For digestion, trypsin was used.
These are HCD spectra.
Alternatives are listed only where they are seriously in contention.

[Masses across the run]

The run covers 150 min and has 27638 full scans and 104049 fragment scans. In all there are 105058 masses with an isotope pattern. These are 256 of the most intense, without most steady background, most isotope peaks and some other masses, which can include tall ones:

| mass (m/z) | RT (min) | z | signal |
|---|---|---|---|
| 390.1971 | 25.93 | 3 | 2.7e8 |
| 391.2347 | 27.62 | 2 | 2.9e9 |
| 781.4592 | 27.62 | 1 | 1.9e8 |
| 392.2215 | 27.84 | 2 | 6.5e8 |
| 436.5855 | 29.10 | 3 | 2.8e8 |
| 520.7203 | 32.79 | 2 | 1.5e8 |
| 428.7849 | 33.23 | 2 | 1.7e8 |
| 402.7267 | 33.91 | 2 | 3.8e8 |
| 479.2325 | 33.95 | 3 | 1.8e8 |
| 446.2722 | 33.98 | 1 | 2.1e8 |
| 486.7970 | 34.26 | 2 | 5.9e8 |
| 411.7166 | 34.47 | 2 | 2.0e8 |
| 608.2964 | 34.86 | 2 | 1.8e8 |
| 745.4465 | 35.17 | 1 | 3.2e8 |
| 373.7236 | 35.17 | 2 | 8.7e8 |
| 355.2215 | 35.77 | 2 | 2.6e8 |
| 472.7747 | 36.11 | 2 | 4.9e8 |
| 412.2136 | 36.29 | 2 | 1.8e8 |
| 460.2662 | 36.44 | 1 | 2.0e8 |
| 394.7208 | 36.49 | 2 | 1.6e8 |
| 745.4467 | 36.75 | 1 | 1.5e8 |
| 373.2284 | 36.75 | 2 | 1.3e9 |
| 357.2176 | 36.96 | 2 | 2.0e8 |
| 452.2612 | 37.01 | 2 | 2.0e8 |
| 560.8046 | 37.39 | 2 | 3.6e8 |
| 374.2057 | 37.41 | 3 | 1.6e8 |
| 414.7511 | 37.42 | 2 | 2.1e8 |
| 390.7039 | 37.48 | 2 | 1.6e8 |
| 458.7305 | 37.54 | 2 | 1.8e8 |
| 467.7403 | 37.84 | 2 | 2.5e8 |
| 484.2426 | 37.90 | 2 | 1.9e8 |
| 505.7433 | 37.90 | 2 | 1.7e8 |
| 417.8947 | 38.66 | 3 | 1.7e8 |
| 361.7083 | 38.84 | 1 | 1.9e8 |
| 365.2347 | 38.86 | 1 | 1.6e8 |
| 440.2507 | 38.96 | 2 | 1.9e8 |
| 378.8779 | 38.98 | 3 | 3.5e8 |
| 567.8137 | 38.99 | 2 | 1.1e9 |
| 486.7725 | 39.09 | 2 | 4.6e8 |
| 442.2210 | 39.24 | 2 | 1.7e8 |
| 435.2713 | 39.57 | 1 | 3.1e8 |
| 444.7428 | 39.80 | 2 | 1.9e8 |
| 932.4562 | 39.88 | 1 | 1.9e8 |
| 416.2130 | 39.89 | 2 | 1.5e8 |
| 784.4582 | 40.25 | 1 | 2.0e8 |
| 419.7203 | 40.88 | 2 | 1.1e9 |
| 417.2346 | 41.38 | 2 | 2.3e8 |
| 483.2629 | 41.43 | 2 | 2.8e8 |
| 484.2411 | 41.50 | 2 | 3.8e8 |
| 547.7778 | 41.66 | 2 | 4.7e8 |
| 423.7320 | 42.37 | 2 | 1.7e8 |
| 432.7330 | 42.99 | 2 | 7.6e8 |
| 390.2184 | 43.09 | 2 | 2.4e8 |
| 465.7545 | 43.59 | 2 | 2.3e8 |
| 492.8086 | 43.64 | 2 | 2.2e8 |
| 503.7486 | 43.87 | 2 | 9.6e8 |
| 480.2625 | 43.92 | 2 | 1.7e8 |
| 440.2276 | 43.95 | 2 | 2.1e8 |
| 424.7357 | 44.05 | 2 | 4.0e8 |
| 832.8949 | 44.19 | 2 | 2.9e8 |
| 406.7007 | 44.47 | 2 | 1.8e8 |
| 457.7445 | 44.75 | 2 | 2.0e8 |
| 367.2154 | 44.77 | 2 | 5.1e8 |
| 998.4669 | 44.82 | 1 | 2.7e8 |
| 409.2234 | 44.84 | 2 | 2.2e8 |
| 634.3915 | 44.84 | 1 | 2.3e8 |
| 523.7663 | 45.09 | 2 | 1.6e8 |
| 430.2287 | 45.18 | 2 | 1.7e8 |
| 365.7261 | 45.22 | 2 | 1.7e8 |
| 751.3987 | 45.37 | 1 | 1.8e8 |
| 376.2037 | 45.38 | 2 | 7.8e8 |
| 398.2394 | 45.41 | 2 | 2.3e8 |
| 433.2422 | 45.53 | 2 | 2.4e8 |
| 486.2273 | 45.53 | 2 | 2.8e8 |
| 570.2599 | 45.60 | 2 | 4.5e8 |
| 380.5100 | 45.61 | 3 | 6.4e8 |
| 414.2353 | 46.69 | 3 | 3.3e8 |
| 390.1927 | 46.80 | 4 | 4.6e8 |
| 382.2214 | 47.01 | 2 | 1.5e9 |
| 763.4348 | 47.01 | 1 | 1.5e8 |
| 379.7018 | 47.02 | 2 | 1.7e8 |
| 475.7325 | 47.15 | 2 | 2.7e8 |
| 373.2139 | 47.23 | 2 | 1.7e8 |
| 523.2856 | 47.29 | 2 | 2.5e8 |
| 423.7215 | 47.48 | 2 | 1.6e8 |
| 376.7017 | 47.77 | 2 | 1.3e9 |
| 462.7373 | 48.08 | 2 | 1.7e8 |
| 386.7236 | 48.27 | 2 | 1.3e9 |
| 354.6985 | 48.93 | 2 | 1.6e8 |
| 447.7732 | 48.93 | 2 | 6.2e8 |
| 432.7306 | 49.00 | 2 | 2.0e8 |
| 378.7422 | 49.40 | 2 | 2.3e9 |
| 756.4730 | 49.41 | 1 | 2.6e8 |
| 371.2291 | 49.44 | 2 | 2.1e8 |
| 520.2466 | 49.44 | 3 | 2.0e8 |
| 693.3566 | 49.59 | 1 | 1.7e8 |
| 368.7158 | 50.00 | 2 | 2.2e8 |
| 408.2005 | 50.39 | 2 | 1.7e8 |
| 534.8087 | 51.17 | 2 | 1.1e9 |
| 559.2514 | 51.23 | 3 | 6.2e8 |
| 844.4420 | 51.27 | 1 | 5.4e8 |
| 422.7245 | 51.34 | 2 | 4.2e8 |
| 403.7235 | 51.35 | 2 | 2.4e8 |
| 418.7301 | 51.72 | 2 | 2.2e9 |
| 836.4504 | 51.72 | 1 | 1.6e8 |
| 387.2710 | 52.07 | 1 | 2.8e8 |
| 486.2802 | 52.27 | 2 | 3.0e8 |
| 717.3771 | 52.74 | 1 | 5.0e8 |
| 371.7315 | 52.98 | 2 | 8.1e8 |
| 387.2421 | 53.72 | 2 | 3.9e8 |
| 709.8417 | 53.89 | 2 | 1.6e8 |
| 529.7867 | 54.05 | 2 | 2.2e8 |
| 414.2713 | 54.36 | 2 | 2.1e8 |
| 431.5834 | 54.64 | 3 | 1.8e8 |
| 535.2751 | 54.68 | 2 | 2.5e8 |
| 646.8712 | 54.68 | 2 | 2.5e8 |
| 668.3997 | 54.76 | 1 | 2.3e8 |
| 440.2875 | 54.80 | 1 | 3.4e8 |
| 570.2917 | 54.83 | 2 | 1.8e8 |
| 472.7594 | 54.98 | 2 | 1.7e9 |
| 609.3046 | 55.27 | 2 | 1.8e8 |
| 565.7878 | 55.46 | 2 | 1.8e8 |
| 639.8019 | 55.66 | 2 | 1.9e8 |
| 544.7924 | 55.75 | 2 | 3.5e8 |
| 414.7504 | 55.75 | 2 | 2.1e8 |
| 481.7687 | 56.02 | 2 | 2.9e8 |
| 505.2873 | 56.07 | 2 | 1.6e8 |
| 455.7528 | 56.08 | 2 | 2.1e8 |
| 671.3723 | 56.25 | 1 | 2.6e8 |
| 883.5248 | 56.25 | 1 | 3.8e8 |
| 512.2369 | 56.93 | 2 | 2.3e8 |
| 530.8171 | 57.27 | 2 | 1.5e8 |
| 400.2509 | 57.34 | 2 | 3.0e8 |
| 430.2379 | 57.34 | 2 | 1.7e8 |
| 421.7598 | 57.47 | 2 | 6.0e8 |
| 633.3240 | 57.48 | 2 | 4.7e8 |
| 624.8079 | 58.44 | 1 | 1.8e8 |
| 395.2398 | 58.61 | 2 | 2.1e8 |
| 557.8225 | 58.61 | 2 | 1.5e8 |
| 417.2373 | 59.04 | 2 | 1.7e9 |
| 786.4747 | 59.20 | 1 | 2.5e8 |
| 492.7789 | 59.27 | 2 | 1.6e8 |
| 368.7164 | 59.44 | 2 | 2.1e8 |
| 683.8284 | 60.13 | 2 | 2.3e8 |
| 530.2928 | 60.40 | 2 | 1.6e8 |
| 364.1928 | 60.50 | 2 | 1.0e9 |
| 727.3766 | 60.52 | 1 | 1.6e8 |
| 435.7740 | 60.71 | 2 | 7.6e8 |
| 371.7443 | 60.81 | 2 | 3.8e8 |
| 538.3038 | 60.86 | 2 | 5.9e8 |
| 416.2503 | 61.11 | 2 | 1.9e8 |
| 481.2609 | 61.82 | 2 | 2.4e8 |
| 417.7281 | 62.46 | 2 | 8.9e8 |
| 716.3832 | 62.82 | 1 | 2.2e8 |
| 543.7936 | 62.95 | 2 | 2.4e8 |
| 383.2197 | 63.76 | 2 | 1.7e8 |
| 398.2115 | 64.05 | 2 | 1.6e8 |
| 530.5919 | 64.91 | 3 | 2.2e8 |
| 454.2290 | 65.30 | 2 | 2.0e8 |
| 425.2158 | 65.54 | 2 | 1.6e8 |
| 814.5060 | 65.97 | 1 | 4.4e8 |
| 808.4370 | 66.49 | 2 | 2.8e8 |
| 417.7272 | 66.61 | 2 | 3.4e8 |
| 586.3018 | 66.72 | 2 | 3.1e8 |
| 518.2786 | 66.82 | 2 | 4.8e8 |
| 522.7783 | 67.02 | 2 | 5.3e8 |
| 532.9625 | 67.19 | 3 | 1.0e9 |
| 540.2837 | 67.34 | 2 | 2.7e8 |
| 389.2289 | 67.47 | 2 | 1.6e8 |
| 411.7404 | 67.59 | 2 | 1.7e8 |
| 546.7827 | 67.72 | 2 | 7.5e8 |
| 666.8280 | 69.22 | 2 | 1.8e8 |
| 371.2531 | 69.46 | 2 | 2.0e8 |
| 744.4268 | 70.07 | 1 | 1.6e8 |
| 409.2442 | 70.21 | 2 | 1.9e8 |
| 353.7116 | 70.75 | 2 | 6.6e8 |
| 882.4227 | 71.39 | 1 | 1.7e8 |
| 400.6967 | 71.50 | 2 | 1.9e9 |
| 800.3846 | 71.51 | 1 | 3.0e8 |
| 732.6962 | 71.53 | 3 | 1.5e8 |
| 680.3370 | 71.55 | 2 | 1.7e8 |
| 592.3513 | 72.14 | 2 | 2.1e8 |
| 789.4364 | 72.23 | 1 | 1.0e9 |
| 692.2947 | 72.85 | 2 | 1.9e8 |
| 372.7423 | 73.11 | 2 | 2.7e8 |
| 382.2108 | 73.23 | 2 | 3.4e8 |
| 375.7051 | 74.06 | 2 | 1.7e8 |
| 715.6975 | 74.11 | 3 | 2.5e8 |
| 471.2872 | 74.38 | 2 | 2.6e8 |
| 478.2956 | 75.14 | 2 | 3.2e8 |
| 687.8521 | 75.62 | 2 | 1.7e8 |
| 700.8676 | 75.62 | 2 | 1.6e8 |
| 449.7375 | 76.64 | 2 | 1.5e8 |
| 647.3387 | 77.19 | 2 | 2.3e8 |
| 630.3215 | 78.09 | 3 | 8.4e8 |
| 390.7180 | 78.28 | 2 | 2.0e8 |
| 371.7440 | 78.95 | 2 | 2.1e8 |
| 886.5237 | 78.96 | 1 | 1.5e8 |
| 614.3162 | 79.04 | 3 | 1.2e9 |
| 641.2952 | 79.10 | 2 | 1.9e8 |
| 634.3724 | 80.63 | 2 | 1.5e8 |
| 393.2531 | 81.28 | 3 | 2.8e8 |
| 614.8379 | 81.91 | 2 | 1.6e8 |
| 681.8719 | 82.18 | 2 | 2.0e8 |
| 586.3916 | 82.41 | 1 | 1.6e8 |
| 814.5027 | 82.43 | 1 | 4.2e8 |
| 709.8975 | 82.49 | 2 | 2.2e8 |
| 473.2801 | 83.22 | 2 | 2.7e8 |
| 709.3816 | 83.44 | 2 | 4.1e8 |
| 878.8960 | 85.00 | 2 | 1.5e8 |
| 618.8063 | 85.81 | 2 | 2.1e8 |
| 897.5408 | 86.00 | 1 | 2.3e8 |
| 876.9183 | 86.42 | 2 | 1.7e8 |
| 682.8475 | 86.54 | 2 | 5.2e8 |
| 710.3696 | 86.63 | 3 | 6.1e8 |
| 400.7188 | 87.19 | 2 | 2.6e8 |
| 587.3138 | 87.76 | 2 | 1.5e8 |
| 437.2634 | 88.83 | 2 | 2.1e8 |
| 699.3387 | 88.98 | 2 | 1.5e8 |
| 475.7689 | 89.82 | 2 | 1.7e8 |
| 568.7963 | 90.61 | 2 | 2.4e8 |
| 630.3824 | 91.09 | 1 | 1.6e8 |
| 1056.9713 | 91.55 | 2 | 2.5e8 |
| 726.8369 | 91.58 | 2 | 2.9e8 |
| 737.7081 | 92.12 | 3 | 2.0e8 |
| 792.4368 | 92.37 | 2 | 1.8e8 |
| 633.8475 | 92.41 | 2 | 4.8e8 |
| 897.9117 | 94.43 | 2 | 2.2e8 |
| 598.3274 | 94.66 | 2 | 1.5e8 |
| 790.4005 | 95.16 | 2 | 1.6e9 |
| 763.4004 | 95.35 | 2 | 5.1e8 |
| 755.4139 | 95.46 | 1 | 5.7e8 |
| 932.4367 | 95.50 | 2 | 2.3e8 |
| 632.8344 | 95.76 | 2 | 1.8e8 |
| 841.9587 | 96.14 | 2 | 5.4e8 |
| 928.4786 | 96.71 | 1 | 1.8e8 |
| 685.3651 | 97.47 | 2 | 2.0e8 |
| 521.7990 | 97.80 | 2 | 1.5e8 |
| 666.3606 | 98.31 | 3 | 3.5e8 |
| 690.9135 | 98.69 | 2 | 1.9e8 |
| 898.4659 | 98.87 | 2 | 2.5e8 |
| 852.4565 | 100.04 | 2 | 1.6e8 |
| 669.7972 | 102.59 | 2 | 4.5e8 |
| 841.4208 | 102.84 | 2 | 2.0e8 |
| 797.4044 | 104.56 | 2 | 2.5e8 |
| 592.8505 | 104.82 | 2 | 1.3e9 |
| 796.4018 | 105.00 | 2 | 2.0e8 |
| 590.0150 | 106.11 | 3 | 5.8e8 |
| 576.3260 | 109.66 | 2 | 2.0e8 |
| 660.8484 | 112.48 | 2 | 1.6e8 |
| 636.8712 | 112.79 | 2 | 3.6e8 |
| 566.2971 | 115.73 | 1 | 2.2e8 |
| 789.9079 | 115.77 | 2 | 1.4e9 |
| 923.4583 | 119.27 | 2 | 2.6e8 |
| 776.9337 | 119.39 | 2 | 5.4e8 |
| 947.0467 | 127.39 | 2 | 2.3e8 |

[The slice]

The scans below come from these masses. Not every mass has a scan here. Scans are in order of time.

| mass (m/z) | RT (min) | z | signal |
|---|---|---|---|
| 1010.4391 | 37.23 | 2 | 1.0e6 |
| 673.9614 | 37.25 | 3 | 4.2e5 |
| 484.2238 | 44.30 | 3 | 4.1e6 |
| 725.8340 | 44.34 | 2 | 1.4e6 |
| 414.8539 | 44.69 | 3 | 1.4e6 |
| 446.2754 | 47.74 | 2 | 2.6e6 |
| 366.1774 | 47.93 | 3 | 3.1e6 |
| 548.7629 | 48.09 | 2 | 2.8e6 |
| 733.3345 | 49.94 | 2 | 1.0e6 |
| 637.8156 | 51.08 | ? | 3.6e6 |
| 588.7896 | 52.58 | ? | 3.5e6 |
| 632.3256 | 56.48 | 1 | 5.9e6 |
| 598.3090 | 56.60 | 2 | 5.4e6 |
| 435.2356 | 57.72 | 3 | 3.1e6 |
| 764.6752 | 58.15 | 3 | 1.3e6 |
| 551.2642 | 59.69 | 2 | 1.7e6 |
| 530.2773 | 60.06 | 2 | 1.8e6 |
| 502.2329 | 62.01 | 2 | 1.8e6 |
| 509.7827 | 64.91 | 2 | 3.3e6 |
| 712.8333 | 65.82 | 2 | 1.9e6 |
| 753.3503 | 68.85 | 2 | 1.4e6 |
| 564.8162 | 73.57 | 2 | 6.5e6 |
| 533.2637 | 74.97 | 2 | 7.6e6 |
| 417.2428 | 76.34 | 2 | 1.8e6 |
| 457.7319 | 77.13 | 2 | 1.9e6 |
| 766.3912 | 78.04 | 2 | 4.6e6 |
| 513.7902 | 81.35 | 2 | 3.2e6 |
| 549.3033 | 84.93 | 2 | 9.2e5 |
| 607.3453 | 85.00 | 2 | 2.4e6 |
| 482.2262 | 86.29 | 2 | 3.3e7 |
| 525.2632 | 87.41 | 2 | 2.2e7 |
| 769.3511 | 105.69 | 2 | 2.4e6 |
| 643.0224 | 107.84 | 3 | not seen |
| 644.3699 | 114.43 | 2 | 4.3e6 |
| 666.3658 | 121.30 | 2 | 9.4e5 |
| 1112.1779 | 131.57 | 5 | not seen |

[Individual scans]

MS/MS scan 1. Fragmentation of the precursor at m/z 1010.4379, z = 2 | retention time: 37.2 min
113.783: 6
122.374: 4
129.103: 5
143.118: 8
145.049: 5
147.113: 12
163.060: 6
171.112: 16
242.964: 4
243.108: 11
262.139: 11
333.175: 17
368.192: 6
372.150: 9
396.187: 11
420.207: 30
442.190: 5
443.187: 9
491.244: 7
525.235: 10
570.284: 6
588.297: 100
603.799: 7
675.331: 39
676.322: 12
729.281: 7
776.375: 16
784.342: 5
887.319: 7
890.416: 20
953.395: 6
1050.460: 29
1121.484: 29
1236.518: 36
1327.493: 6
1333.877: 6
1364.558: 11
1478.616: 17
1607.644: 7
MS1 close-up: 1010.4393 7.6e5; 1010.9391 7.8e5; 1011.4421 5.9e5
Best candidate: VAAGNENQDAC[+57.0215]NTSPASADK
Match probability: 99%
Labelled peaks:
147.113,y1
262.139,y2
333.175,y3
420.207,y4
491.244,y5
588.297,y6
675.331,y7
776.375,y8
890.416,y9
1050.460,y10
1121.484,y11
1236.518,y12
1364.558,y13
1478.616,y14
1607.644,y15
171.112,b2
129.103,y1-18
570.284,y6-18
396.187,b5-17
525.235,b6-17
953.395,b10-17
143.118,a2
243.108,int(NQ)
372.150,int(ENQ)
442.190,int(PASAD)

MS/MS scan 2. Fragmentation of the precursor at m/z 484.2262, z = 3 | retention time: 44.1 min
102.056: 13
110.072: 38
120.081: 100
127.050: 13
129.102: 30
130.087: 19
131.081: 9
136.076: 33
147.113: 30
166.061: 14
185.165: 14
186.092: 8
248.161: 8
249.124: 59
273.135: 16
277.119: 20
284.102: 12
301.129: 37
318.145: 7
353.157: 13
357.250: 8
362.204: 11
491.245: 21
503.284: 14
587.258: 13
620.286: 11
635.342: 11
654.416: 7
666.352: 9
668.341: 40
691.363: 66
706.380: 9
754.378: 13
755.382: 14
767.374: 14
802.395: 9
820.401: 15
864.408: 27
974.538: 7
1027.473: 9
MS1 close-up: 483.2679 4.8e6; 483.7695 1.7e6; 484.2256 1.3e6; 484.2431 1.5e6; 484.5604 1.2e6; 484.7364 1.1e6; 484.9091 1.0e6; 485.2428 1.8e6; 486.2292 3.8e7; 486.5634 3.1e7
Best candidate: ASQHYPFENTEK
Match probability: 90%
Labelled peaks:
147.113,y1
491.245,y4
620.286,y5
864.408,y7
1027.473,y8
587.258,b5
129.102,y1-18
130.087,y1-17
131.081,a2
353.157,int(SQH)
102.056,imm. E
110.072,imm. H
120.081,imm. F
136.076,imm. Y

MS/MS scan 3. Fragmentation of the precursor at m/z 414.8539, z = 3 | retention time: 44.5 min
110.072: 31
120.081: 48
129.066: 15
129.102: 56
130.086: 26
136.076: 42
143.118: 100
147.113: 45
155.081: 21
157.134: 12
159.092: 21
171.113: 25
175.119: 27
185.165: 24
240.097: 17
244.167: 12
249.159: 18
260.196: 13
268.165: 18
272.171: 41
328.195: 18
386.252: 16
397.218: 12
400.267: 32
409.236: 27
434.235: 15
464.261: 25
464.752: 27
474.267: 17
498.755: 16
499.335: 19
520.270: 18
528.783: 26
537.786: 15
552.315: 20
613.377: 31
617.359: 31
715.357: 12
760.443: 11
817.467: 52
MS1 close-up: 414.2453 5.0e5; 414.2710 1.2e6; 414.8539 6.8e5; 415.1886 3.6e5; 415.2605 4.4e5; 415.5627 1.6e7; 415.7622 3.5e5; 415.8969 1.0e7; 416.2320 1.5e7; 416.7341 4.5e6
Best candidate: no peptide assigned

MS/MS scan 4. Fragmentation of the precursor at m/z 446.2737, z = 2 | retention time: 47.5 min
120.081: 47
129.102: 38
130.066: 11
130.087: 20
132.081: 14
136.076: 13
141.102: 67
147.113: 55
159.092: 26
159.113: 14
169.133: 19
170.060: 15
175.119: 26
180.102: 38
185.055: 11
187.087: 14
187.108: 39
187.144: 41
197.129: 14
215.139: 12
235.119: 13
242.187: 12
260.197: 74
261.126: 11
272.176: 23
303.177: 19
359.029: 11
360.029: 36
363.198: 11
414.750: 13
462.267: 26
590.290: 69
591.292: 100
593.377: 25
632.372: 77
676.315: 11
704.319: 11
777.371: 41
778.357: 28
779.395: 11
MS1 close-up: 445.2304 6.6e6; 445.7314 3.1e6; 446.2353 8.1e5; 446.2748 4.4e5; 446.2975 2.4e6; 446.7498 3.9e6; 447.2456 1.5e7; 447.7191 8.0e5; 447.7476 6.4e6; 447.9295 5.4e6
Best candidate: AGGLPHLVK
Match probability: 85%
Labelled peaks:
147.113,y1
593.377,y5
129.102,y1-18
130.087,y1-17

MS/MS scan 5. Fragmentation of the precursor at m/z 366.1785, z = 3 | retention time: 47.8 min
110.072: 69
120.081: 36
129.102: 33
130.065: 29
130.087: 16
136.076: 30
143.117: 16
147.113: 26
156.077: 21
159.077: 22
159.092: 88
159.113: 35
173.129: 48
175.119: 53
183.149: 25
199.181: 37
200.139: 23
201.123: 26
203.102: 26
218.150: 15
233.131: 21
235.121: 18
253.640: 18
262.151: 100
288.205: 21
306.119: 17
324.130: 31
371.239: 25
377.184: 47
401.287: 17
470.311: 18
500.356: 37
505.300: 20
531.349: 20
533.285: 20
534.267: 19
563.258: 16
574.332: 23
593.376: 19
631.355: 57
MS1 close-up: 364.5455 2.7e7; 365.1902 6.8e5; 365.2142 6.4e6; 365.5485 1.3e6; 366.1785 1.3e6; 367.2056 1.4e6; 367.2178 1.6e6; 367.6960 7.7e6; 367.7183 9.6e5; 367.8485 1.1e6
Best candidate: GEHPLWDSR
Match probability: 99%
Labelled peaks:
175.119,y1
262.151,y2
563.258,y4
324.130,b3
534.267,b5
306.119,b3-18
159.077,a2
110.072,imm. H
159.092,imm. W

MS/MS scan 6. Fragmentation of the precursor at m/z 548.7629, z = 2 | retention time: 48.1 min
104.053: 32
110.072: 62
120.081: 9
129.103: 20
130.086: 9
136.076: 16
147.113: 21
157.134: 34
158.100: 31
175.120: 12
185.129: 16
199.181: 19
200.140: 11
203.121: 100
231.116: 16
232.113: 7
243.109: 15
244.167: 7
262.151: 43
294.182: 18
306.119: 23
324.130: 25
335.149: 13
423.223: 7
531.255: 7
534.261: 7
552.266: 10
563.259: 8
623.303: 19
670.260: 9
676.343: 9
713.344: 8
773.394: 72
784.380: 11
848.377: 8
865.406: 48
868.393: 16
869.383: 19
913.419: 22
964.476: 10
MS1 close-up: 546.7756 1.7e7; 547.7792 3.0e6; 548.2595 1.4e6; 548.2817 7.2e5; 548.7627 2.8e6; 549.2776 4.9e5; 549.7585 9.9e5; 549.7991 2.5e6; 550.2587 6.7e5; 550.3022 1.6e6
Same neutral mass as scan 5, at another charge and at about the same time. The peaks in common include scan 5's b3, y1, y2 and y4.
Best candidate: GEHPLWDSR
Match probability: 95%
Labelled peaks:
175.120,y1
262.151,y2
563.259,y4
676.343,y5
773.394,y6
324.130,b3
306.119,b3-18
110.072,imm. H

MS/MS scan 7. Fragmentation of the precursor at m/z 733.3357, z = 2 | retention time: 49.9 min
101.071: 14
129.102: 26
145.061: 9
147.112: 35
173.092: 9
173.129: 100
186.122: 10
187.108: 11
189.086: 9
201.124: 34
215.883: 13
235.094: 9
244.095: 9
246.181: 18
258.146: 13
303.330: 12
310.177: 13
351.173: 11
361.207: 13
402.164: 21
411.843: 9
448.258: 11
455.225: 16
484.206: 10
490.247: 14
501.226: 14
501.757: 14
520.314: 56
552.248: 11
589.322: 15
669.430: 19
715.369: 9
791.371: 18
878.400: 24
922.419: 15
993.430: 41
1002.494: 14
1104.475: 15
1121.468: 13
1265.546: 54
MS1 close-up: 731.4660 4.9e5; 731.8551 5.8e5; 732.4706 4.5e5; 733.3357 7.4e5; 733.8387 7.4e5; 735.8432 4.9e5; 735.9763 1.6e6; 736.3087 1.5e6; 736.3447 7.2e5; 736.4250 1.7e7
Best candidate: SIGSQDSSDVEDVK
Match probability: 99%
Labelled peaks:
147.112,y1
246.181,y2
361.207,y3
490.247,y4
589.322,y5
791.371,y7
878.400,y8
993.430,y9
1265.546,y12
201.124,b2
258.146,b3
129.102,y1-18
1104.475,y10-17
552.248,y10-18(2+)
455.225,b5-18
173.129,a2
145.061,int(GS)
101.071,imm. Q

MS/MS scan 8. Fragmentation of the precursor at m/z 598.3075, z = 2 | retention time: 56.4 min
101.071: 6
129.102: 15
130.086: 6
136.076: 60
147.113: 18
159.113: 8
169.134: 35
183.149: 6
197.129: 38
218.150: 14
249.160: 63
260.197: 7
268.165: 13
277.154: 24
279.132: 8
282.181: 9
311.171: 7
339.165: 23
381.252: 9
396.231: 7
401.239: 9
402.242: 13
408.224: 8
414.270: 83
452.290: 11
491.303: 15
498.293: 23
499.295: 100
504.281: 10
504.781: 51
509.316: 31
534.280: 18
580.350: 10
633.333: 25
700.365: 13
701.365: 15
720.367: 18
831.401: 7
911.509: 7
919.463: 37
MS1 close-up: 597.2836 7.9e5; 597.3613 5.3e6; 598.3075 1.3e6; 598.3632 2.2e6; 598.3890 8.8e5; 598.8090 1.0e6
Best candidate: not identified

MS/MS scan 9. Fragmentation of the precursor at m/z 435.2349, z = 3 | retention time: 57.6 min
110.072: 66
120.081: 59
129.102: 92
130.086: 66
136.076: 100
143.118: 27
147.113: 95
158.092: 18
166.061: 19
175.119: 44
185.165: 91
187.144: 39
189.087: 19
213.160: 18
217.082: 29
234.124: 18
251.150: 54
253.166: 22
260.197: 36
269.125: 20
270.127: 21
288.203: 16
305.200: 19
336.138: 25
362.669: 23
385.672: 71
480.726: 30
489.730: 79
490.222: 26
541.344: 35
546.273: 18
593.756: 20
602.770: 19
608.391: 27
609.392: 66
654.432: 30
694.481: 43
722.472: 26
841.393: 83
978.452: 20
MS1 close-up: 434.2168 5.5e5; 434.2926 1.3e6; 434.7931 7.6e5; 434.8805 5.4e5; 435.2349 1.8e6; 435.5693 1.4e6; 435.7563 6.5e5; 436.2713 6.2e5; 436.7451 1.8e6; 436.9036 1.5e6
Best candidate: VILHSDESYLK
Match probability: 99%
Labelled peaks:
147.113,y1
260.197,y2
841.393,y7
978.452,y8
489.730,y8(2+)
546.273,y9(2+)
213.160,b2
129.102,y1-18
130.086,y1-17
480.726,y8-18(2+)
185.165,a2
189.087,int(ES-28)
217.082,int(ES)
251.150,int(LH)
110.072,imm. H
136.076,imm. Y

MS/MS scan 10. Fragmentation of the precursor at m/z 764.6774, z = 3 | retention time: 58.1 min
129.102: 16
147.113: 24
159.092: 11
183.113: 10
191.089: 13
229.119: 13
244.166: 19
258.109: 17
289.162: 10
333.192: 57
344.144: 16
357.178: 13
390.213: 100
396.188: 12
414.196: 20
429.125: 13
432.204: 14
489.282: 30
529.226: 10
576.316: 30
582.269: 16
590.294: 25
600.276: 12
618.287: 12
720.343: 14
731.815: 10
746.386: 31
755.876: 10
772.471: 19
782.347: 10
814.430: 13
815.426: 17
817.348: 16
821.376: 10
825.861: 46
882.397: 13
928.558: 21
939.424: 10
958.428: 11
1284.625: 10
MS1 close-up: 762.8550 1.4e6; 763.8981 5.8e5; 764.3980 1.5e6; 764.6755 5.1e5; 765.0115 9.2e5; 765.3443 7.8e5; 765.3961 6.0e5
Best candidate: IDDANISTFNENHTNSTENR
Match probability: 99%
Labelled peaks:
289.162,y2
821.376,y7
958.428,y8
731.815,y12(2+)
782.347,y13(2+)
825.861,y14(2+)
882.397,y15(2+)
939.424,y16(2+)
229.119,b2
344.144,b3
529.226,b5
817.348,y14-17(2+)
414.196,int(DANI)

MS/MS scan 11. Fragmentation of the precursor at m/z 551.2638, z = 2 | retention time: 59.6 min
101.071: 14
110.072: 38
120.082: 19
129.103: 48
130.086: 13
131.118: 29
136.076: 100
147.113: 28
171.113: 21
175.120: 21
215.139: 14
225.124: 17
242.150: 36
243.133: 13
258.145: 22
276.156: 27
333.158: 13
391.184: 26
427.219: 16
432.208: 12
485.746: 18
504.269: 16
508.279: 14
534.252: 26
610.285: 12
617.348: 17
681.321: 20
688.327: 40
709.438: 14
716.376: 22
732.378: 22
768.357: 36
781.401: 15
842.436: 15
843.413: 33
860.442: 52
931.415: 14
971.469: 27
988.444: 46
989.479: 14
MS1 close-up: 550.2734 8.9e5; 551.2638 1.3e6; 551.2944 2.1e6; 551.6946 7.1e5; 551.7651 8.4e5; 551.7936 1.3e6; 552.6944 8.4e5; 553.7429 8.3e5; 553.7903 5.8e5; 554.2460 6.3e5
Best candidate: IGYSASDFNK
Match probability: 99%
Labelled peaks:
147.113,y1
610.285,y5
681.321,y6
768.357,y7
931.415,y8
988.444,y9
171.113,b2
129.103,y1-18
130.086,y1-17
120.082,imm. F
136.076,imm. Y

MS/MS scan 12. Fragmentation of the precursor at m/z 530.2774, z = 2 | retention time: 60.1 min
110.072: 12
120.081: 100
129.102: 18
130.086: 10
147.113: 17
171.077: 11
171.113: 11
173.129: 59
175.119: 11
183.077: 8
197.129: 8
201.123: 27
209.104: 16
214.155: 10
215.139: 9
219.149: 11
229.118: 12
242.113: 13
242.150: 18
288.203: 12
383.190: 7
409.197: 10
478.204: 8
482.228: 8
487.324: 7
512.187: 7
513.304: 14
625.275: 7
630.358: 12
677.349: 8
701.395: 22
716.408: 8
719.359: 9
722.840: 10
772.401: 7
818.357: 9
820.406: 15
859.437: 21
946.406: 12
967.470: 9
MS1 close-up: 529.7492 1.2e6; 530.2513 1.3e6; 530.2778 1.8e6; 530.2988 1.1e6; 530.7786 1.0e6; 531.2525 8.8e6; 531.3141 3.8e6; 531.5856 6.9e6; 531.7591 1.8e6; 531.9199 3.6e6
Best candidate: TVSPNWEVK
Match probability: 90%
Labelled peaks:
147.113,y1
772.401,y6
859.437,y7
201.123,b2
129.102,y1-18
130.086,y1-17
482.228,b5-17
173.129,a2

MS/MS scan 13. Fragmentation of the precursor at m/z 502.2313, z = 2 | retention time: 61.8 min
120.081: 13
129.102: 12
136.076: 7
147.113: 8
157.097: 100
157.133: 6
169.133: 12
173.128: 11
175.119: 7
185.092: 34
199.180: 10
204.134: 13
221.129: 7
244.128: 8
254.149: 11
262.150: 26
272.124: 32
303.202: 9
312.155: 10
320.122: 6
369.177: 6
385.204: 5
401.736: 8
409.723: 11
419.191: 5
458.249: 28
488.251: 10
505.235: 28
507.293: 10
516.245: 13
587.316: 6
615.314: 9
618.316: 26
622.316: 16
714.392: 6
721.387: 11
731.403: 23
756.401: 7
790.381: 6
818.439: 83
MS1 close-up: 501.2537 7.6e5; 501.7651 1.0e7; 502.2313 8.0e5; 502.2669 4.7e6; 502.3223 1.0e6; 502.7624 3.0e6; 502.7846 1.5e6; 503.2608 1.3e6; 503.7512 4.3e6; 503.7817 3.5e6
Best candidate: MSFSGYSPK
Match probability: 40%
Alternative assignments: GSGGSGGGSQPR (confidence 15%)
Labelled peaks, assuming the first:
147.113,y1
129.102,y1-18
120.081,imm. F
136.076,imm. Y

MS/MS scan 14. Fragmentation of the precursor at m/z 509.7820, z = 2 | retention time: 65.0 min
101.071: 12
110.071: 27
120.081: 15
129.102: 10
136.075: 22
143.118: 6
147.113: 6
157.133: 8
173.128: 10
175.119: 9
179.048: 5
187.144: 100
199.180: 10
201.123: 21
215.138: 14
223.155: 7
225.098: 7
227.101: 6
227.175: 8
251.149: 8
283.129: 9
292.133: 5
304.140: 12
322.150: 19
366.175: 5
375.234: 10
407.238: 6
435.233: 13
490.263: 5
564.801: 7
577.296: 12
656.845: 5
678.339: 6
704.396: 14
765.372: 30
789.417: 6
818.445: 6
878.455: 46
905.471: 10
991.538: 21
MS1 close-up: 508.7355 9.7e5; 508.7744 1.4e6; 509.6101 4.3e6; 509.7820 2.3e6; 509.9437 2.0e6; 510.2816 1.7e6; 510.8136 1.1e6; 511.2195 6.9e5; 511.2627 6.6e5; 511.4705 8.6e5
Best candidate: ISNPEFLAK
Match probability: 80%
Labelled peaks:
147.113,y1
704.396,y6
818.445,y7
905.471,y8
201.123,b2
129.102,y1-18
173.128,a2
120.081,imm. F

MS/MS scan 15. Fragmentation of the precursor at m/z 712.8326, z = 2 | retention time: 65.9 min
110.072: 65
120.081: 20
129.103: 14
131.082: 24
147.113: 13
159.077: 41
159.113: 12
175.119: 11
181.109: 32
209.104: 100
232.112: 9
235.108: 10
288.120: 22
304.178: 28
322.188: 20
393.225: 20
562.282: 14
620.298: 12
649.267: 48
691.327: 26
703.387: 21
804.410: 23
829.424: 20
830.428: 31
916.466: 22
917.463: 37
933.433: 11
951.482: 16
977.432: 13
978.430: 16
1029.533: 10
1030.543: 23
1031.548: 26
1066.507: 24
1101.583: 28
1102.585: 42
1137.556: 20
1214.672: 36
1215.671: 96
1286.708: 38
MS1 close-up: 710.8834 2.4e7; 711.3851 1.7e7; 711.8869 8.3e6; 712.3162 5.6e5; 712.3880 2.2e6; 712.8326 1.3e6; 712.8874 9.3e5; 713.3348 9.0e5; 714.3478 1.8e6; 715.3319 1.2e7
Best candidate: SAEADFIETEQGK
Match probability: 99%
Labelled peaks:
147.113,y1
562.282,y5
691.327,y6
804.410,y7
951.482,y8
1066.507,y9
1137.556,y10
159.077,b2
288.120,b3
129.103,y1-18
131.082,a2
120.081,imm. F

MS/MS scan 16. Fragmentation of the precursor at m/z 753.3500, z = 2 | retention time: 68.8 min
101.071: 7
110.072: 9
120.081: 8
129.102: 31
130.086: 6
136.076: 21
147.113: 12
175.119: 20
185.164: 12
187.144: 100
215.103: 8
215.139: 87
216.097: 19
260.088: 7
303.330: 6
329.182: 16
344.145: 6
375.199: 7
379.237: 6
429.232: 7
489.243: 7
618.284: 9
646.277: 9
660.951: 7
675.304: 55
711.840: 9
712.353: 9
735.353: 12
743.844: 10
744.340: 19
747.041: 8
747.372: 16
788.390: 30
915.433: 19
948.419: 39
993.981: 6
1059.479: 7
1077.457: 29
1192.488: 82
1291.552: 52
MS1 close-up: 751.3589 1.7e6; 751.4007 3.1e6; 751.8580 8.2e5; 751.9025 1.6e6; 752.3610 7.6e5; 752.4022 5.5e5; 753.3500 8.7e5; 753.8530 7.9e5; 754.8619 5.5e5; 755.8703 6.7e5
Best candidate: TLVDEC[+57.0215]LGENAER
Match probability: 99%
Labelled peaks:
175.119,y1
375.199,y3
489.243,y4
618.284,y5
675.304,y6
788.390,y7
948.419,y8
1077.457,y9
1192.488,y10
1291.552,y11
646.277,y11(2+)
215.139,b2
429.232,b4
187.144,a2
744.340,precursor-18(2+)
215.103,int(VD)
344.145,int(VDE)

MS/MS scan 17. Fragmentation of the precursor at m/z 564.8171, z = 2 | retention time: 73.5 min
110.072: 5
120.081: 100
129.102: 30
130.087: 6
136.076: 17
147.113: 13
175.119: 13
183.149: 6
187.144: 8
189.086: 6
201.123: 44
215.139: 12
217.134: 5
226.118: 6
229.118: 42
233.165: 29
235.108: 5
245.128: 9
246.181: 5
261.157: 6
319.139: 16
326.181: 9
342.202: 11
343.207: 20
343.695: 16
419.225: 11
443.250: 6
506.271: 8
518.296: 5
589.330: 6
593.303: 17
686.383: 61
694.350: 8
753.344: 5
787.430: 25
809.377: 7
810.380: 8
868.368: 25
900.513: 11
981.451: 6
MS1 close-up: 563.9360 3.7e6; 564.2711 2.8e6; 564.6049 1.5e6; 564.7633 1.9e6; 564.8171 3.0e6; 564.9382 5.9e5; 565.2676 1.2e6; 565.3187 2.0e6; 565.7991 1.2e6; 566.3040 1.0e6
Best candidate: DLLTPAVNGTK
Match probability: 99%
Labelled peaks:
147.113,y1
419.225,y4
518.296,y5
589.330,y6
686.383,y7
343.695,y7(2+)
787.430,y8
900.513,y9
229.118,b2
342.202,b3
443.250,b4
129.102,y1-18
130.087,y1-17
201.123,a2

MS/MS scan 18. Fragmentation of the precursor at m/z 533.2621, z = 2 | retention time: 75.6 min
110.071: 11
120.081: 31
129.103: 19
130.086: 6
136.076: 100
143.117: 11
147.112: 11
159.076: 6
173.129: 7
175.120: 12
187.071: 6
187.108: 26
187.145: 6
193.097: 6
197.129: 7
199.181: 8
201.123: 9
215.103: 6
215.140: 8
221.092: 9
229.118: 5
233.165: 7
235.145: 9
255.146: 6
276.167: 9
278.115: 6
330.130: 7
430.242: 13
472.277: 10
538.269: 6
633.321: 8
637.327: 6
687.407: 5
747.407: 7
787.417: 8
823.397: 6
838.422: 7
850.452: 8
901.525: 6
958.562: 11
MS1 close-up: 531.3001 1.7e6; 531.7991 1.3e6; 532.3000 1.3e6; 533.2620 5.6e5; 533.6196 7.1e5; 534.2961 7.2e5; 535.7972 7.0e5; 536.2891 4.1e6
Best candidate: DVDLIESM[+15.9949]K
Match probability: 90%
Labelled peaks:
147.112,y1
215.103,b2
330.130,b3
129.103,y1-18
130.086,y1-17
787.417,y7-64
187.108,a2

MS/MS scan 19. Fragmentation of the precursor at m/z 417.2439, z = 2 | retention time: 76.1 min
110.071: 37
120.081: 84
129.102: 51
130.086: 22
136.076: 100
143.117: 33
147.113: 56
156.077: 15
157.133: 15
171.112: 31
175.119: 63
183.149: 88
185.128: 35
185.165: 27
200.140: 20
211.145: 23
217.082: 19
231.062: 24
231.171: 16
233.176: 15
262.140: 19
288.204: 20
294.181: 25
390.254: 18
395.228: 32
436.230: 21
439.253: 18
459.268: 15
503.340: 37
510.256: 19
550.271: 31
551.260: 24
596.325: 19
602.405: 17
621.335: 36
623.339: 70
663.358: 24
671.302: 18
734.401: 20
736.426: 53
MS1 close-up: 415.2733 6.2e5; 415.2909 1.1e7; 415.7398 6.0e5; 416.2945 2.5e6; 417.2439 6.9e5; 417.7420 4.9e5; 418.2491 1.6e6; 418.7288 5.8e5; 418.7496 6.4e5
Best candidate: PLLDTFK
Match probability: 95%
Labelled peaks:
147.113,y1
294.181,y2
395.228,y3
510.256,y4
623.339,y5
736.426,y6
211.145,b2
439.253,b4
129.102,y1-18
130.086,y1-17
183.149,a2
120.081,imm. F

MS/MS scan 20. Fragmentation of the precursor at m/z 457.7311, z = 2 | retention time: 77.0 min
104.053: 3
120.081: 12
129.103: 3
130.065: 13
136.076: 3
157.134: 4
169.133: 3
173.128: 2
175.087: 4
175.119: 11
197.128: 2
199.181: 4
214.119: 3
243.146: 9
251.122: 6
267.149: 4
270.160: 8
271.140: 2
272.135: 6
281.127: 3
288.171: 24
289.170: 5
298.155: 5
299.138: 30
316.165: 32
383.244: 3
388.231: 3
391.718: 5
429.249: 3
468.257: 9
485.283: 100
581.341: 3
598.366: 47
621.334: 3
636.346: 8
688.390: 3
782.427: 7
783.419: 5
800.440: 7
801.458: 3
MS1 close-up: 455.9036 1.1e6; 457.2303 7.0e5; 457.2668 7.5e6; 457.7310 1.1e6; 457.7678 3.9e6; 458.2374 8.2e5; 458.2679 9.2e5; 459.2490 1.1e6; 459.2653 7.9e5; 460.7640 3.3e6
Best candidate: MFSFVQR
Match probability: 55%
Labelled peaks:
175.119,y1
636.346,y5
783.419,y6
251.122,a2
104.053,imm. M
120.081,imm. F

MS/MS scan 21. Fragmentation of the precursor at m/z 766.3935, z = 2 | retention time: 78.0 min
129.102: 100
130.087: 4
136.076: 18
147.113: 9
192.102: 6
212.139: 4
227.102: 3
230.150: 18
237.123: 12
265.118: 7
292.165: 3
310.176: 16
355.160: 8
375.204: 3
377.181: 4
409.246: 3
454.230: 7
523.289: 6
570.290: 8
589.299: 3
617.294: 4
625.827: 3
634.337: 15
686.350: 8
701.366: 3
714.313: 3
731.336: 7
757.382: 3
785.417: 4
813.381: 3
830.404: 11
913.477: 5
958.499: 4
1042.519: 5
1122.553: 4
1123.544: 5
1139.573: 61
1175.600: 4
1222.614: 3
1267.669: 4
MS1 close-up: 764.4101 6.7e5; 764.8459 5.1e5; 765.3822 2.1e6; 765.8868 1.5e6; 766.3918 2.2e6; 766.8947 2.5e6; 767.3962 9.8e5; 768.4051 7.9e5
Best candidate: YTKPEQVYNVYK
Match probability: 99%
Labelled peaks:
147.113,y1
310.176,y2
409.246,y3
523.289,y4
686.350,y5
785.417,y6
913.477,y7
1042.519,y8
1139.573,y9
570.290,y9(2+)
1267.669,y10
634.337,y10(2+)
265.118,b2
1123.544,b9
1222.614,b10
129.102,y1-18
130.087,y1-17
292.165,y2-18
1122.553,y9-17
625.827,y10-17(2+)
375.204,b3-18
237.123,a2
757.382,precursor-18(2+)
212.139,int(TK-18)
227.102,int(PE)
230.150,int(TK)
355.160,int(PEQ)
377.181,int(VYN)
454.230,int(PEQV)
617.294,int(PEQVY)
731.336,int(PEQVYN)
136.076,imm. Y

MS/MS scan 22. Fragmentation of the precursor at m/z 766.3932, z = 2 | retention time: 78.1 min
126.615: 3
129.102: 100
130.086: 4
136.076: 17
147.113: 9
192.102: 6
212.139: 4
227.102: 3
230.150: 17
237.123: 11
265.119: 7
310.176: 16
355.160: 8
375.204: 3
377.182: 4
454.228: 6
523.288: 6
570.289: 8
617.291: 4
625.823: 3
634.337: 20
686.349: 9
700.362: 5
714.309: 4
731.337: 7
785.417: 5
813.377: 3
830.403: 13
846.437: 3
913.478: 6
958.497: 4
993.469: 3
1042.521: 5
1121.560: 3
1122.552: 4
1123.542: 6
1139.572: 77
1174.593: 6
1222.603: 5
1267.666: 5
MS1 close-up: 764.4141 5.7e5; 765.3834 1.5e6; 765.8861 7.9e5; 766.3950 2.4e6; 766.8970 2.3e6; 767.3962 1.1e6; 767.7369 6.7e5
The same precursor as scan 21 and at about the same time. The peaks in common include scan 21's y5, y6, y7, y8, y9, y9(2+), y10 and y10(2+).
Best candidate: YTKPEQVYNVYK
Match probability: 99%
Labelled peaks:
147.113,y1
310.176,y2
523.288,y4
686.349,y5
785.417,y6
913.478,y7
1042.521,y8
1139.572,y9
570.289,y9(2+)
1267.666,y10
634.337,y10(2+)
265.119,b2
846.437,b7
1123.542,b9
1222.603,b10
129.102,y1-18
130.086,y1-17
1121.560,y9-18
1122.552,y9-17
625.823,y10-17(2+)
375.204,b3-18
237.123,a2
212.139,int(TK-18)
227.102,int(PE)
230.150,int(TK)
355.160,int(PEQ)
377.182,int(VYN)
454.228,int(PEQV)
617.291,int(PEQVY)
731.337,int(PEQVYN)
136.076,imm. Y

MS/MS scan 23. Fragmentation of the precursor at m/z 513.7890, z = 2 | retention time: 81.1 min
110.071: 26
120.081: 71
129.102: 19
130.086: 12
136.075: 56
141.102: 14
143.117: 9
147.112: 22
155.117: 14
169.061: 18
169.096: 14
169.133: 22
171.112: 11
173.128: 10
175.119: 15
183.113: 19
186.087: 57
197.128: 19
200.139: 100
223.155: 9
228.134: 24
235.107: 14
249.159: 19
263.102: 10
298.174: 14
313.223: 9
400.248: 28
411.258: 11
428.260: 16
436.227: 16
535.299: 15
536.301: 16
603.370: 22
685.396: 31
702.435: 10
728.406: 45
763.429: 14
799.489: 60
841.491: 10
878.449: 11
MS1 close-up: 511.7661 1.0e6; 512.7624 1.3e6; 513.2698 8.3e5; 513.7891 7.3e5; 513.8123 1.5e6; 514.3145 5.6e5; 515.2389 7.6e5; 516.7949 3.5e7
Best candidate: GQLPWQGLK
Match probability: 90%
Labelled peaks:
147.112,y1
728.406,y6
841.491,y7
186.087,b2
129.102,y1-18
130.086,y1-17
169.061,b2-17

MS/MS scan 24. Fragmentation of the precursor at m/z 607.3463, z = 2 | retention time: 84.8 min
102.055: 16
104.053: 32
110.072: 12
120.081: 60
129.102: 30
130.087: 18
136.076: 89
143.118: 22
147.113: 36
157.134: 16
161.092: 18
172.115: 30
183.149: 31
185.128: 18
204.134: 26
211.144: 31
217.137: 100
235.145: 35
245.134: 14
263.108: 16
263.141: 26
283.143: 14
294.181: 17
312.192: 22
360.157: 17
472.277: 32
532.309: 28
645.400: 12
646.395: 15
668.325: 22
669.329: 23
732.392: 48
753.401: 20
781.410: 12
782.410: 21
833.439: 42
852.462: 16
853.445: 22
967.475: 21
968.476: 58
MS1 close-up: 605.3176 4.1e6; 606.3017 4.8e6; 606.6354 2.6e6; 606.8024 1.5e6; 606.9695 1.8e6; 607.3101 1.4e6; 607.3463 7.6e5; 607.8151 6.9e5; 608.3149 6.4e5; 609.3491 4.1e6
Best candidate: GLPLTPYPVEK
Match probability: 85%
Labelled peaks:
147.113,y1
472.277,y4
732.392,y6
833.439,y7
129.102,y1-18
130.087,y1-17
143.118,a2
294.181,int(PLT-18)
312.192,int(PLT)
102.055,imm. E
136.076,imm. Y

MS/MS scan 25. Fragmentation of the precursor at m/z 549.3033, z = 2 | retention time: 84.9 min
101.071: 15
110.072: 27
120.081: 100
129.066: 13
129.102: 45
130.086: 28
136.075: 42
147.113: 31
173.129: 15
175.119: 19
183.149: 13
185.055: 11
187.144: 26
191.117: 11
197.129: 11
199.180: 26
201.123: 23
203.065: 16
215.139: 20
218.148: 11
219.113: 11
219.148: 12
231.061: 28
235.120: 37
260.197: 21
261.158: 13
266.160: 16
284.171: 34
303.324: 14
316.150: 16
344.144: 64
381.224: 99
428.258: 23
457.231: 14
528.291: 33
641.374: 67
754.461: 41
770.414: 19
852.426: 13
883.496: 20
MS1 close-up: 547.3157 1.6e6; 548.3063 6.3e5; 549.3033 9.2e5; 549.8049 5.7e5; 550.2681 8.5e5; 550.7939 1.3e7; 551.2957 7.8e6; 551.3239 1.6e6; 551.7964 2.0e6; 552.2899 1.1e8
Best candidate: DDLIIFPHK
Match probability: 99%
Labelled peaks:
147.113,y1
284.171,y2
381.224,y3
528.291,y4
641.374,y5
754.461,y6
231.061,b2
344.144,b3
457.231,b4
129.102,y1-18
130.086,y1-17
266.160,y2-18
203.065,a2
316.150,a3
235.120,int(PH)
261.158,int(IF)
110.072,imm. H
120.081,imm. F

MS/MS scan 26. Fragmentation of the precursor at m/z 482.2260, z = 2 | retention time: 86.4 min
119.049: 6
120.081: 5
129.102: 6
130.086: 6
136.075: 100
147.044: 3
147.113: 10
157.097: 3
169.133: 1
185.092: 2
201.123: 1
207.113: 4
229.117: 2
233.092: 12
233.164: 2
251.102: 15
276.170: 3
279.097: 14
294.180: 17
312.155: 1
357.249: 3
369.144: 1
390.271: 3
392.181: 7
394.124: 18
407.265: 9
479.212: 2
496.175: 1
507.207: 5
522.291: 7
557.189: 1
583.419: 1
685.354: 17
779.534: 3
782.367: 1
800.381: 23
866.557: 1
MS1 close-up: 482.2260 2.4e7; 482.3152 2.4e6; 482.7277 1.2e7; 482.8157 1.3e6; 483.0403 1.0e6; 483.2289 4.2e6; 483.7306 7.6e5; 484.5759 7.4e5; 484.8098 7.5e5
Best candidate: YDYDLFK
Match probability: 99%
Labelled peaks:
147.113,y1
294.180,y2
407.265,y3
522.291,y4
685.354,y5
800.381,y6
279.097,b2
557.189,b4
129.102,y1-18
130.086,y1-17
276.170,y2-18
782.367,y6-18
392.181,y6-17(2+)
251.102,a2
201.123,int(DL-28)
229.117,int(DL)
394.124,int(DYD)
507.207,int(DYDL)
120.081,imm. F
136.075,imm. Y

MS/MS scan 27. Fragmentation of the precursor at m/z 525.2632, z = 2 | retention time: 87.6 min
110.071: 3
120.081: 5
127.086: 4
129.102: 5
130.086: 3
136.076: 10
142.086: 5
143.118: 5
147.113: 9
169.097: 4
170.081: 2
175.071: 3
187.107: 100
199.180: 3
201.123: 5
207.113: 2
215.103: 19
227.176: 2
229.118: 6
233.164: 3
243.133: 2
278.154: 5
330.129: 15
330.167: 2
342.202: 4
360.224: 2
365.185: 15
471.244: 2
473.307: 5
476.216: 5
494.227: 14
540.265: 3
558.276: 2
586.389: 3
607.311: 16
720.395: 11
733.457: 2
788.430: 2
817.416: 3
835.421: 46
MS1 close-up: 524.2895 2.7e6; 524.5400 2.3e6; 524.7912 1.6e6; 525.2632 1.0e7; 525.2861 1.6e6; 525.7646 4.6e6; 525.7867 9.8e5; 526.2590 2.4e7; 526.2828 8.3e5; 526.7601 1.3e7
Compared with scan 18, this peptide measures about 16.00 Da lighter. The peaks in common include scan 18's b2, b3 and y1.
Best candidate: DVDLIESMK
Match probability: 99%
Labelled peaks:
147.113,y1
278.154,y2
365.185,y3
494.227,y4
607.311,y5
720.395,y6
835.421,y7
215.103,b2
330.129,b3
129.102,y1-18
130.086,y1-17
476.216,y4-18
817.416,y7-18
187.107,a2
199.180,int(LI-28)
201.123,int(DL-28)
227.176,int(LI)
229.118,int(DL)
243.133,int(IE)
330.167,int(IES)
342.202,int(DLI)
471.244,int(DLIE)

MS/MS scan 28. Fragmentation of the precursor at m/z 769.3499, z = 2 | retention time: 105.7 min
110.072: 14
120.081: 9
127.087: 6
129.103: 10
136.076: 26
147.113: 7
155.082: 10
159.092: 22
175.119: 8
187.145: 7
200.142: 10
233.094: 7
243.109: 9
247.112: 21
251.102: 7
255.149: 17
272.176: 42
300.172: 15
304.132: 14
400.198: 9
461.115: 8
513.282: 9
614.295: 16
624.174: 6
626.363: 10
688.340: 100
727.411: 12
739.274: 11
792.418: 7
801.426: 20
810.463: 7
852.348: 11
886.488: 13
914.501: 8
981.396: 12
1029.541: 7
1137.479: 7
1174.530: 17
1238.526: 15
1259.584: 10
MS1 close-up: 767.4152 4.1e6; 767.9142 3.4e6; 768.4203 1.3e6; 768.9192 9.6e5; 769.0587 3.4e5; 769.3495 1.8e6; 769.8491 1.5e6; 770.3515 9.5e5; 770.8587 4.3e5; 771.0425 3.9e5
Best candidate: YDDDDLIPWTER
Match probability: 90%
Labelled peaks:
175.119,y1
688.340,y5
801.426,y6
914.501,y7
1029.541,y8
1259.584,y10
624.174,b5
251.102,a2
461.115,int(DDDD)
136.076,imm. Y
159.092,imm. W

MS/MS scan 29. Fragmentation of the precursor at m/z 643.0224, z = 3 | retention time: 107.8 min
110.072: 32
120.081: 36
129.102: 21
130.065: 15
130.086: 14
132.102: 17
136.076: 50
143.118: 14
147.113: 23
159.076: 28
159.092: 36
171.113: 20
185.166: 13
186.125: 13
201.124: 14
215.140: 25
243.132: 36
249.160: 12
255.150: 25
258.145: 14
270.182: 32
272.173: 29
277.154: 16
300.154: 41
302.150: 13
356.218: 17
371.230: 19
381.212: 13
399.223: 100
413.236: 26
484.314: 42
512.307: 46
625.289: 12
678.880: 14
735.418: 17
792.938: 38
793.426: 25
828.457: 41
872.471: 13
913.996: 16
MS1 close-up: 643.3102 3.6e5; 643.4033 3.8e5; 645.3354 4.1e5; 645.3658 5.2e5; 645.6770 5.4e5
Best candidate: TGLADLMVLRPSIFHEK
Match probability: 90%
Labelled peaks:
147.113,y1
678.880,y11(2+)
735.418,y12(2+)
792.938,y13(2+)
828.457,y14(2+)
159.076,b2
129.102,y1-18
130.086,y1-17
258.145,y2-18
300.154,int(LAD)
110.072,imm. H
120.081,imm. F

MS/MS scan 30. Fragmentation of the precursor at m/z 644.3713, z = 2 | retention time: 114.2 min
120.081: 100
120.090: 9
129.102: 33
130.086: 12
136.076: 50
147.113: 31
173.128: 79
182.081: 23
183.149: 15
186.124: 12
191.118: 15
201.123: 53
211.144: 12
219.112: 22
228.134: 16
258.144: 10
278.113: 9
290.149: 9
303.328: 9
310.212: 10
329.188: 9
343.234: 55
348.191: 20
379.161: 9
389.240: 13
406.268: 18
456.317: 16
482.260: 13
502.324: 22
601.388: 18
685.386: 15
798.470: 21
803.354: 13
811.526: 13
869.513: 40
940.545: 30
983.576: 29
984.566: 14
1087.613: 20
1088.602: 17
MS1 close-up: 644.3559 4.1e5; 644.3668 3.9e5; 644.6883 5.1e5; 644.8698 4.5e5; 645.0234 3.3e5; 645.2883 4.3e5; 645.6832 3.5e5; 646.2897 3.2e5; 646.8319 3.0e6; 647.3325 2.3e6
Best candidate: SLFAALNDLPVK
Match probability: 99%
Labelled peaks:
147.113,y1
343.234,y3
456.317,y4
685.386,y6
798.470,y7
869.513,y8
940.545,y9
1087.613,y10
201.123,b2
348.191,b3
129.102,y1-18
130.086,y1-17
173.128,a2
183.149,int(LP-28)
191.118,int(FA-28)
211.144,int(LP)
219.112,int(FA)
228.134,int(LN)
290.149,int(FAA)
310.212,int(LPV)
120.081,imm. F

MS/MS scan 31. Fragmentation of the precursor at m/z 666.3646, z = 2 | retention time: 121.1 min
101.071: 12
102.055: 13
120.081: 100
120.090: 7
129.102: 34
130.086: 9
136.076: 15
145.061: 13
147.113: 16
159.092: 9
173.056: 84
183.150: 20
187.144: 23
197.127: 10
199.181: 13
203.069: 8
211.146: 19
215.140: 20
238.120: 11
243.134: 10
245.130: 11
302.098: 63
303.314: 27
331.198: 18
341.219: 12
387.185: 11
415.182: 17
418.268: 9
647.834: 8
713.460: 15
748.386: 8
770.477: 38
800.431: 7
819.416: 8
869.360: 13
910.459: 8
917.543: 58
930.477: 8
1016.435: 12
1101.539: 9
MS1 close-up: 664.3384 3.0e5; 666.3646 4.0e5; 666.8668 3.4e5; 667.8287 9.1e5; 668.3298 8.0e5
Best candidate: [+43.0058]-EEIFGPVVTVAK
Match probability: 90%
Labelled peaks:
147.113,y1
418.268,y4
713.460,y7
770.477,y8
917.543,y9
173.056,b1
302.098,b2
415.182,b3
129.102,y1-18
130.086,y1-17
145.061,a1
387.185,a3
197.127,int(PV)
215.140,int(EI-28)
243.134,int(EI)
102.055,imm. E
120.081,imm. F

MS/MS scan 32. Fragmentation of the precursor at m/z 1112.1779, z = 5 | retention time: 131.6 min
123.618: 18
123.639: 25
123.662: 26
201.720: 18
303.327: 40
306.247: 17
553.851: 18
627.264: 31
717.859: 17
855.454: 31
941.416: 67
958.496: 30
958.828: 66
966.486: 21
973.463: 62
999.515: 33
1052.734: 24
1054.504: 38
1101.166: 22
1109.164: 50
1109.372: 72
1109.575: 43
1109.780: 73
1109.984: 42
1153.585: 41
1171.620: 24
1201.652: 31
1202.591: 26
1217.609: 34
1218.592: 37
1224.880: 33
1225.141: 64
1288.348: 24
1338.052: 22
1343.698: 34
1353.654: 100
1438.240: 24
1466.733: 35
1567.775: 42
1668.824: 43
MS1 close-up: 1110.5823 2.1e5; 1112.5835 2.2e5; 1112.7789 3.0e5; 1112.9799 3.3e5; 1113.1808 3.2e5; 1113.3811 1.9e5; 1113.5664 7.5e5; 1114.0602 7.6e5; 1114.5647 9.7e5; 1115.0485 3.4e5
Best candidate: unidentified

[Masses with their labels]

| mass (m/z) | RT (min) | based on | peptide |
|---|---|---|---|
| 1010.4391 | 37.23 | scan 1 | VAAGNENQDAC[+57.0215]NTSPASADK |
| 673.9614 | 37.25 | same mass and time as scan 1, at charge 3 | VAAGNENQDAC[+57.0215]NTSPASADK |
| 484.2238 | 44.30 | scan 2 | ASQHYPFENTEK |
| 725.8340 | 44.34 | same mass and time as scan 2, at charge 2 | ASQHYPFENTEK |
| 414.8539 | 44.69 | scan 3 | no label |
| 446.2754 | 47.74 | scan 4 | AGGLPHLVK |
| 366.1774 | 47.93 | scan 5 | GEHPLWDSR |
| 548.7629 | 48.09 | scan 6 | GEHPLWDSR |
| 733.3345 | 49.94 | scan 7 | SIGSQDSSDVEDVK |
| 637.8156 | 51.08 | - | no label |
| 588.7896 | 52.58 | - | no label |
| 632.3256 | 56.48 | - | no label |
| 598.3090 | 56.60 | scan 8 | no label |
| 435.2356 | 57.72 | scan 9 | VILHSDESYLK |
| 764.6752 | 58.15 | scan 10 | IDDANISTFNENHTNSTENR |
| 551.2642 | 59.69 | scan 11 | IGYSASDFNK |
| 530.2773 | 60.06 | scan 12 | TVSPNWEVK |
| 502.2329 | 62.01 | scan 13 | MSFSGYSPK (only a guess) |
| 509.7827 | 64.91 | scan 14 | ISNPEFLAK (uncertain) |
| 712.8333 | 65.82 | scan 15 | SAEADFIETEQGK |
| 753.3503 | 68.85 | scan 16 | TLVDEC[+57.0215]LGENAER |
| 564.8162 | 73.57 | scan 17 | DLLTPAVNGTK |
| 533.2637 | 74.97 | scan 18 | DVDLIESM[+15.9949]K |
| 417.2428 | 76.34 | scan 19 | PLLDTFK |
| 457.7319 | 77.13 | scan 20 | MFSFVQR (uncertain) |
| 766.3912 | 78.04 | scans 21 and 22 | YTKPEQVYNVYK |
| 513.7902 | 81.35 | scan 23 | GQLPWQGLK |
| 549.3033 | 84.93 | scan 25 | DDLIIFPHK |
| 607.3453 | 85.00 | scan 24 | GLPLTPYPVEK |
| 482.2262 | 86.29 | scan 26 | YDYDLFK |
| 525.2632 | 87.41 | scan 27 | DVDLIESMK |
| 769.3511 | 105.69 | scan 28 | YDDDDLIPWTER |
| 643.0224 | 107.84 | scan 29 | TGLADLMVLRPSIFHEK |
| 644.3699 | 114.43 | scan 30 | SLFAALNDLPVK |
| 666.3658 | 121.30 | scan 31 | [+43.0058]-EEIFGPVVTVAK |
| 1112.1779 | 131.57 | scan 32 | no label |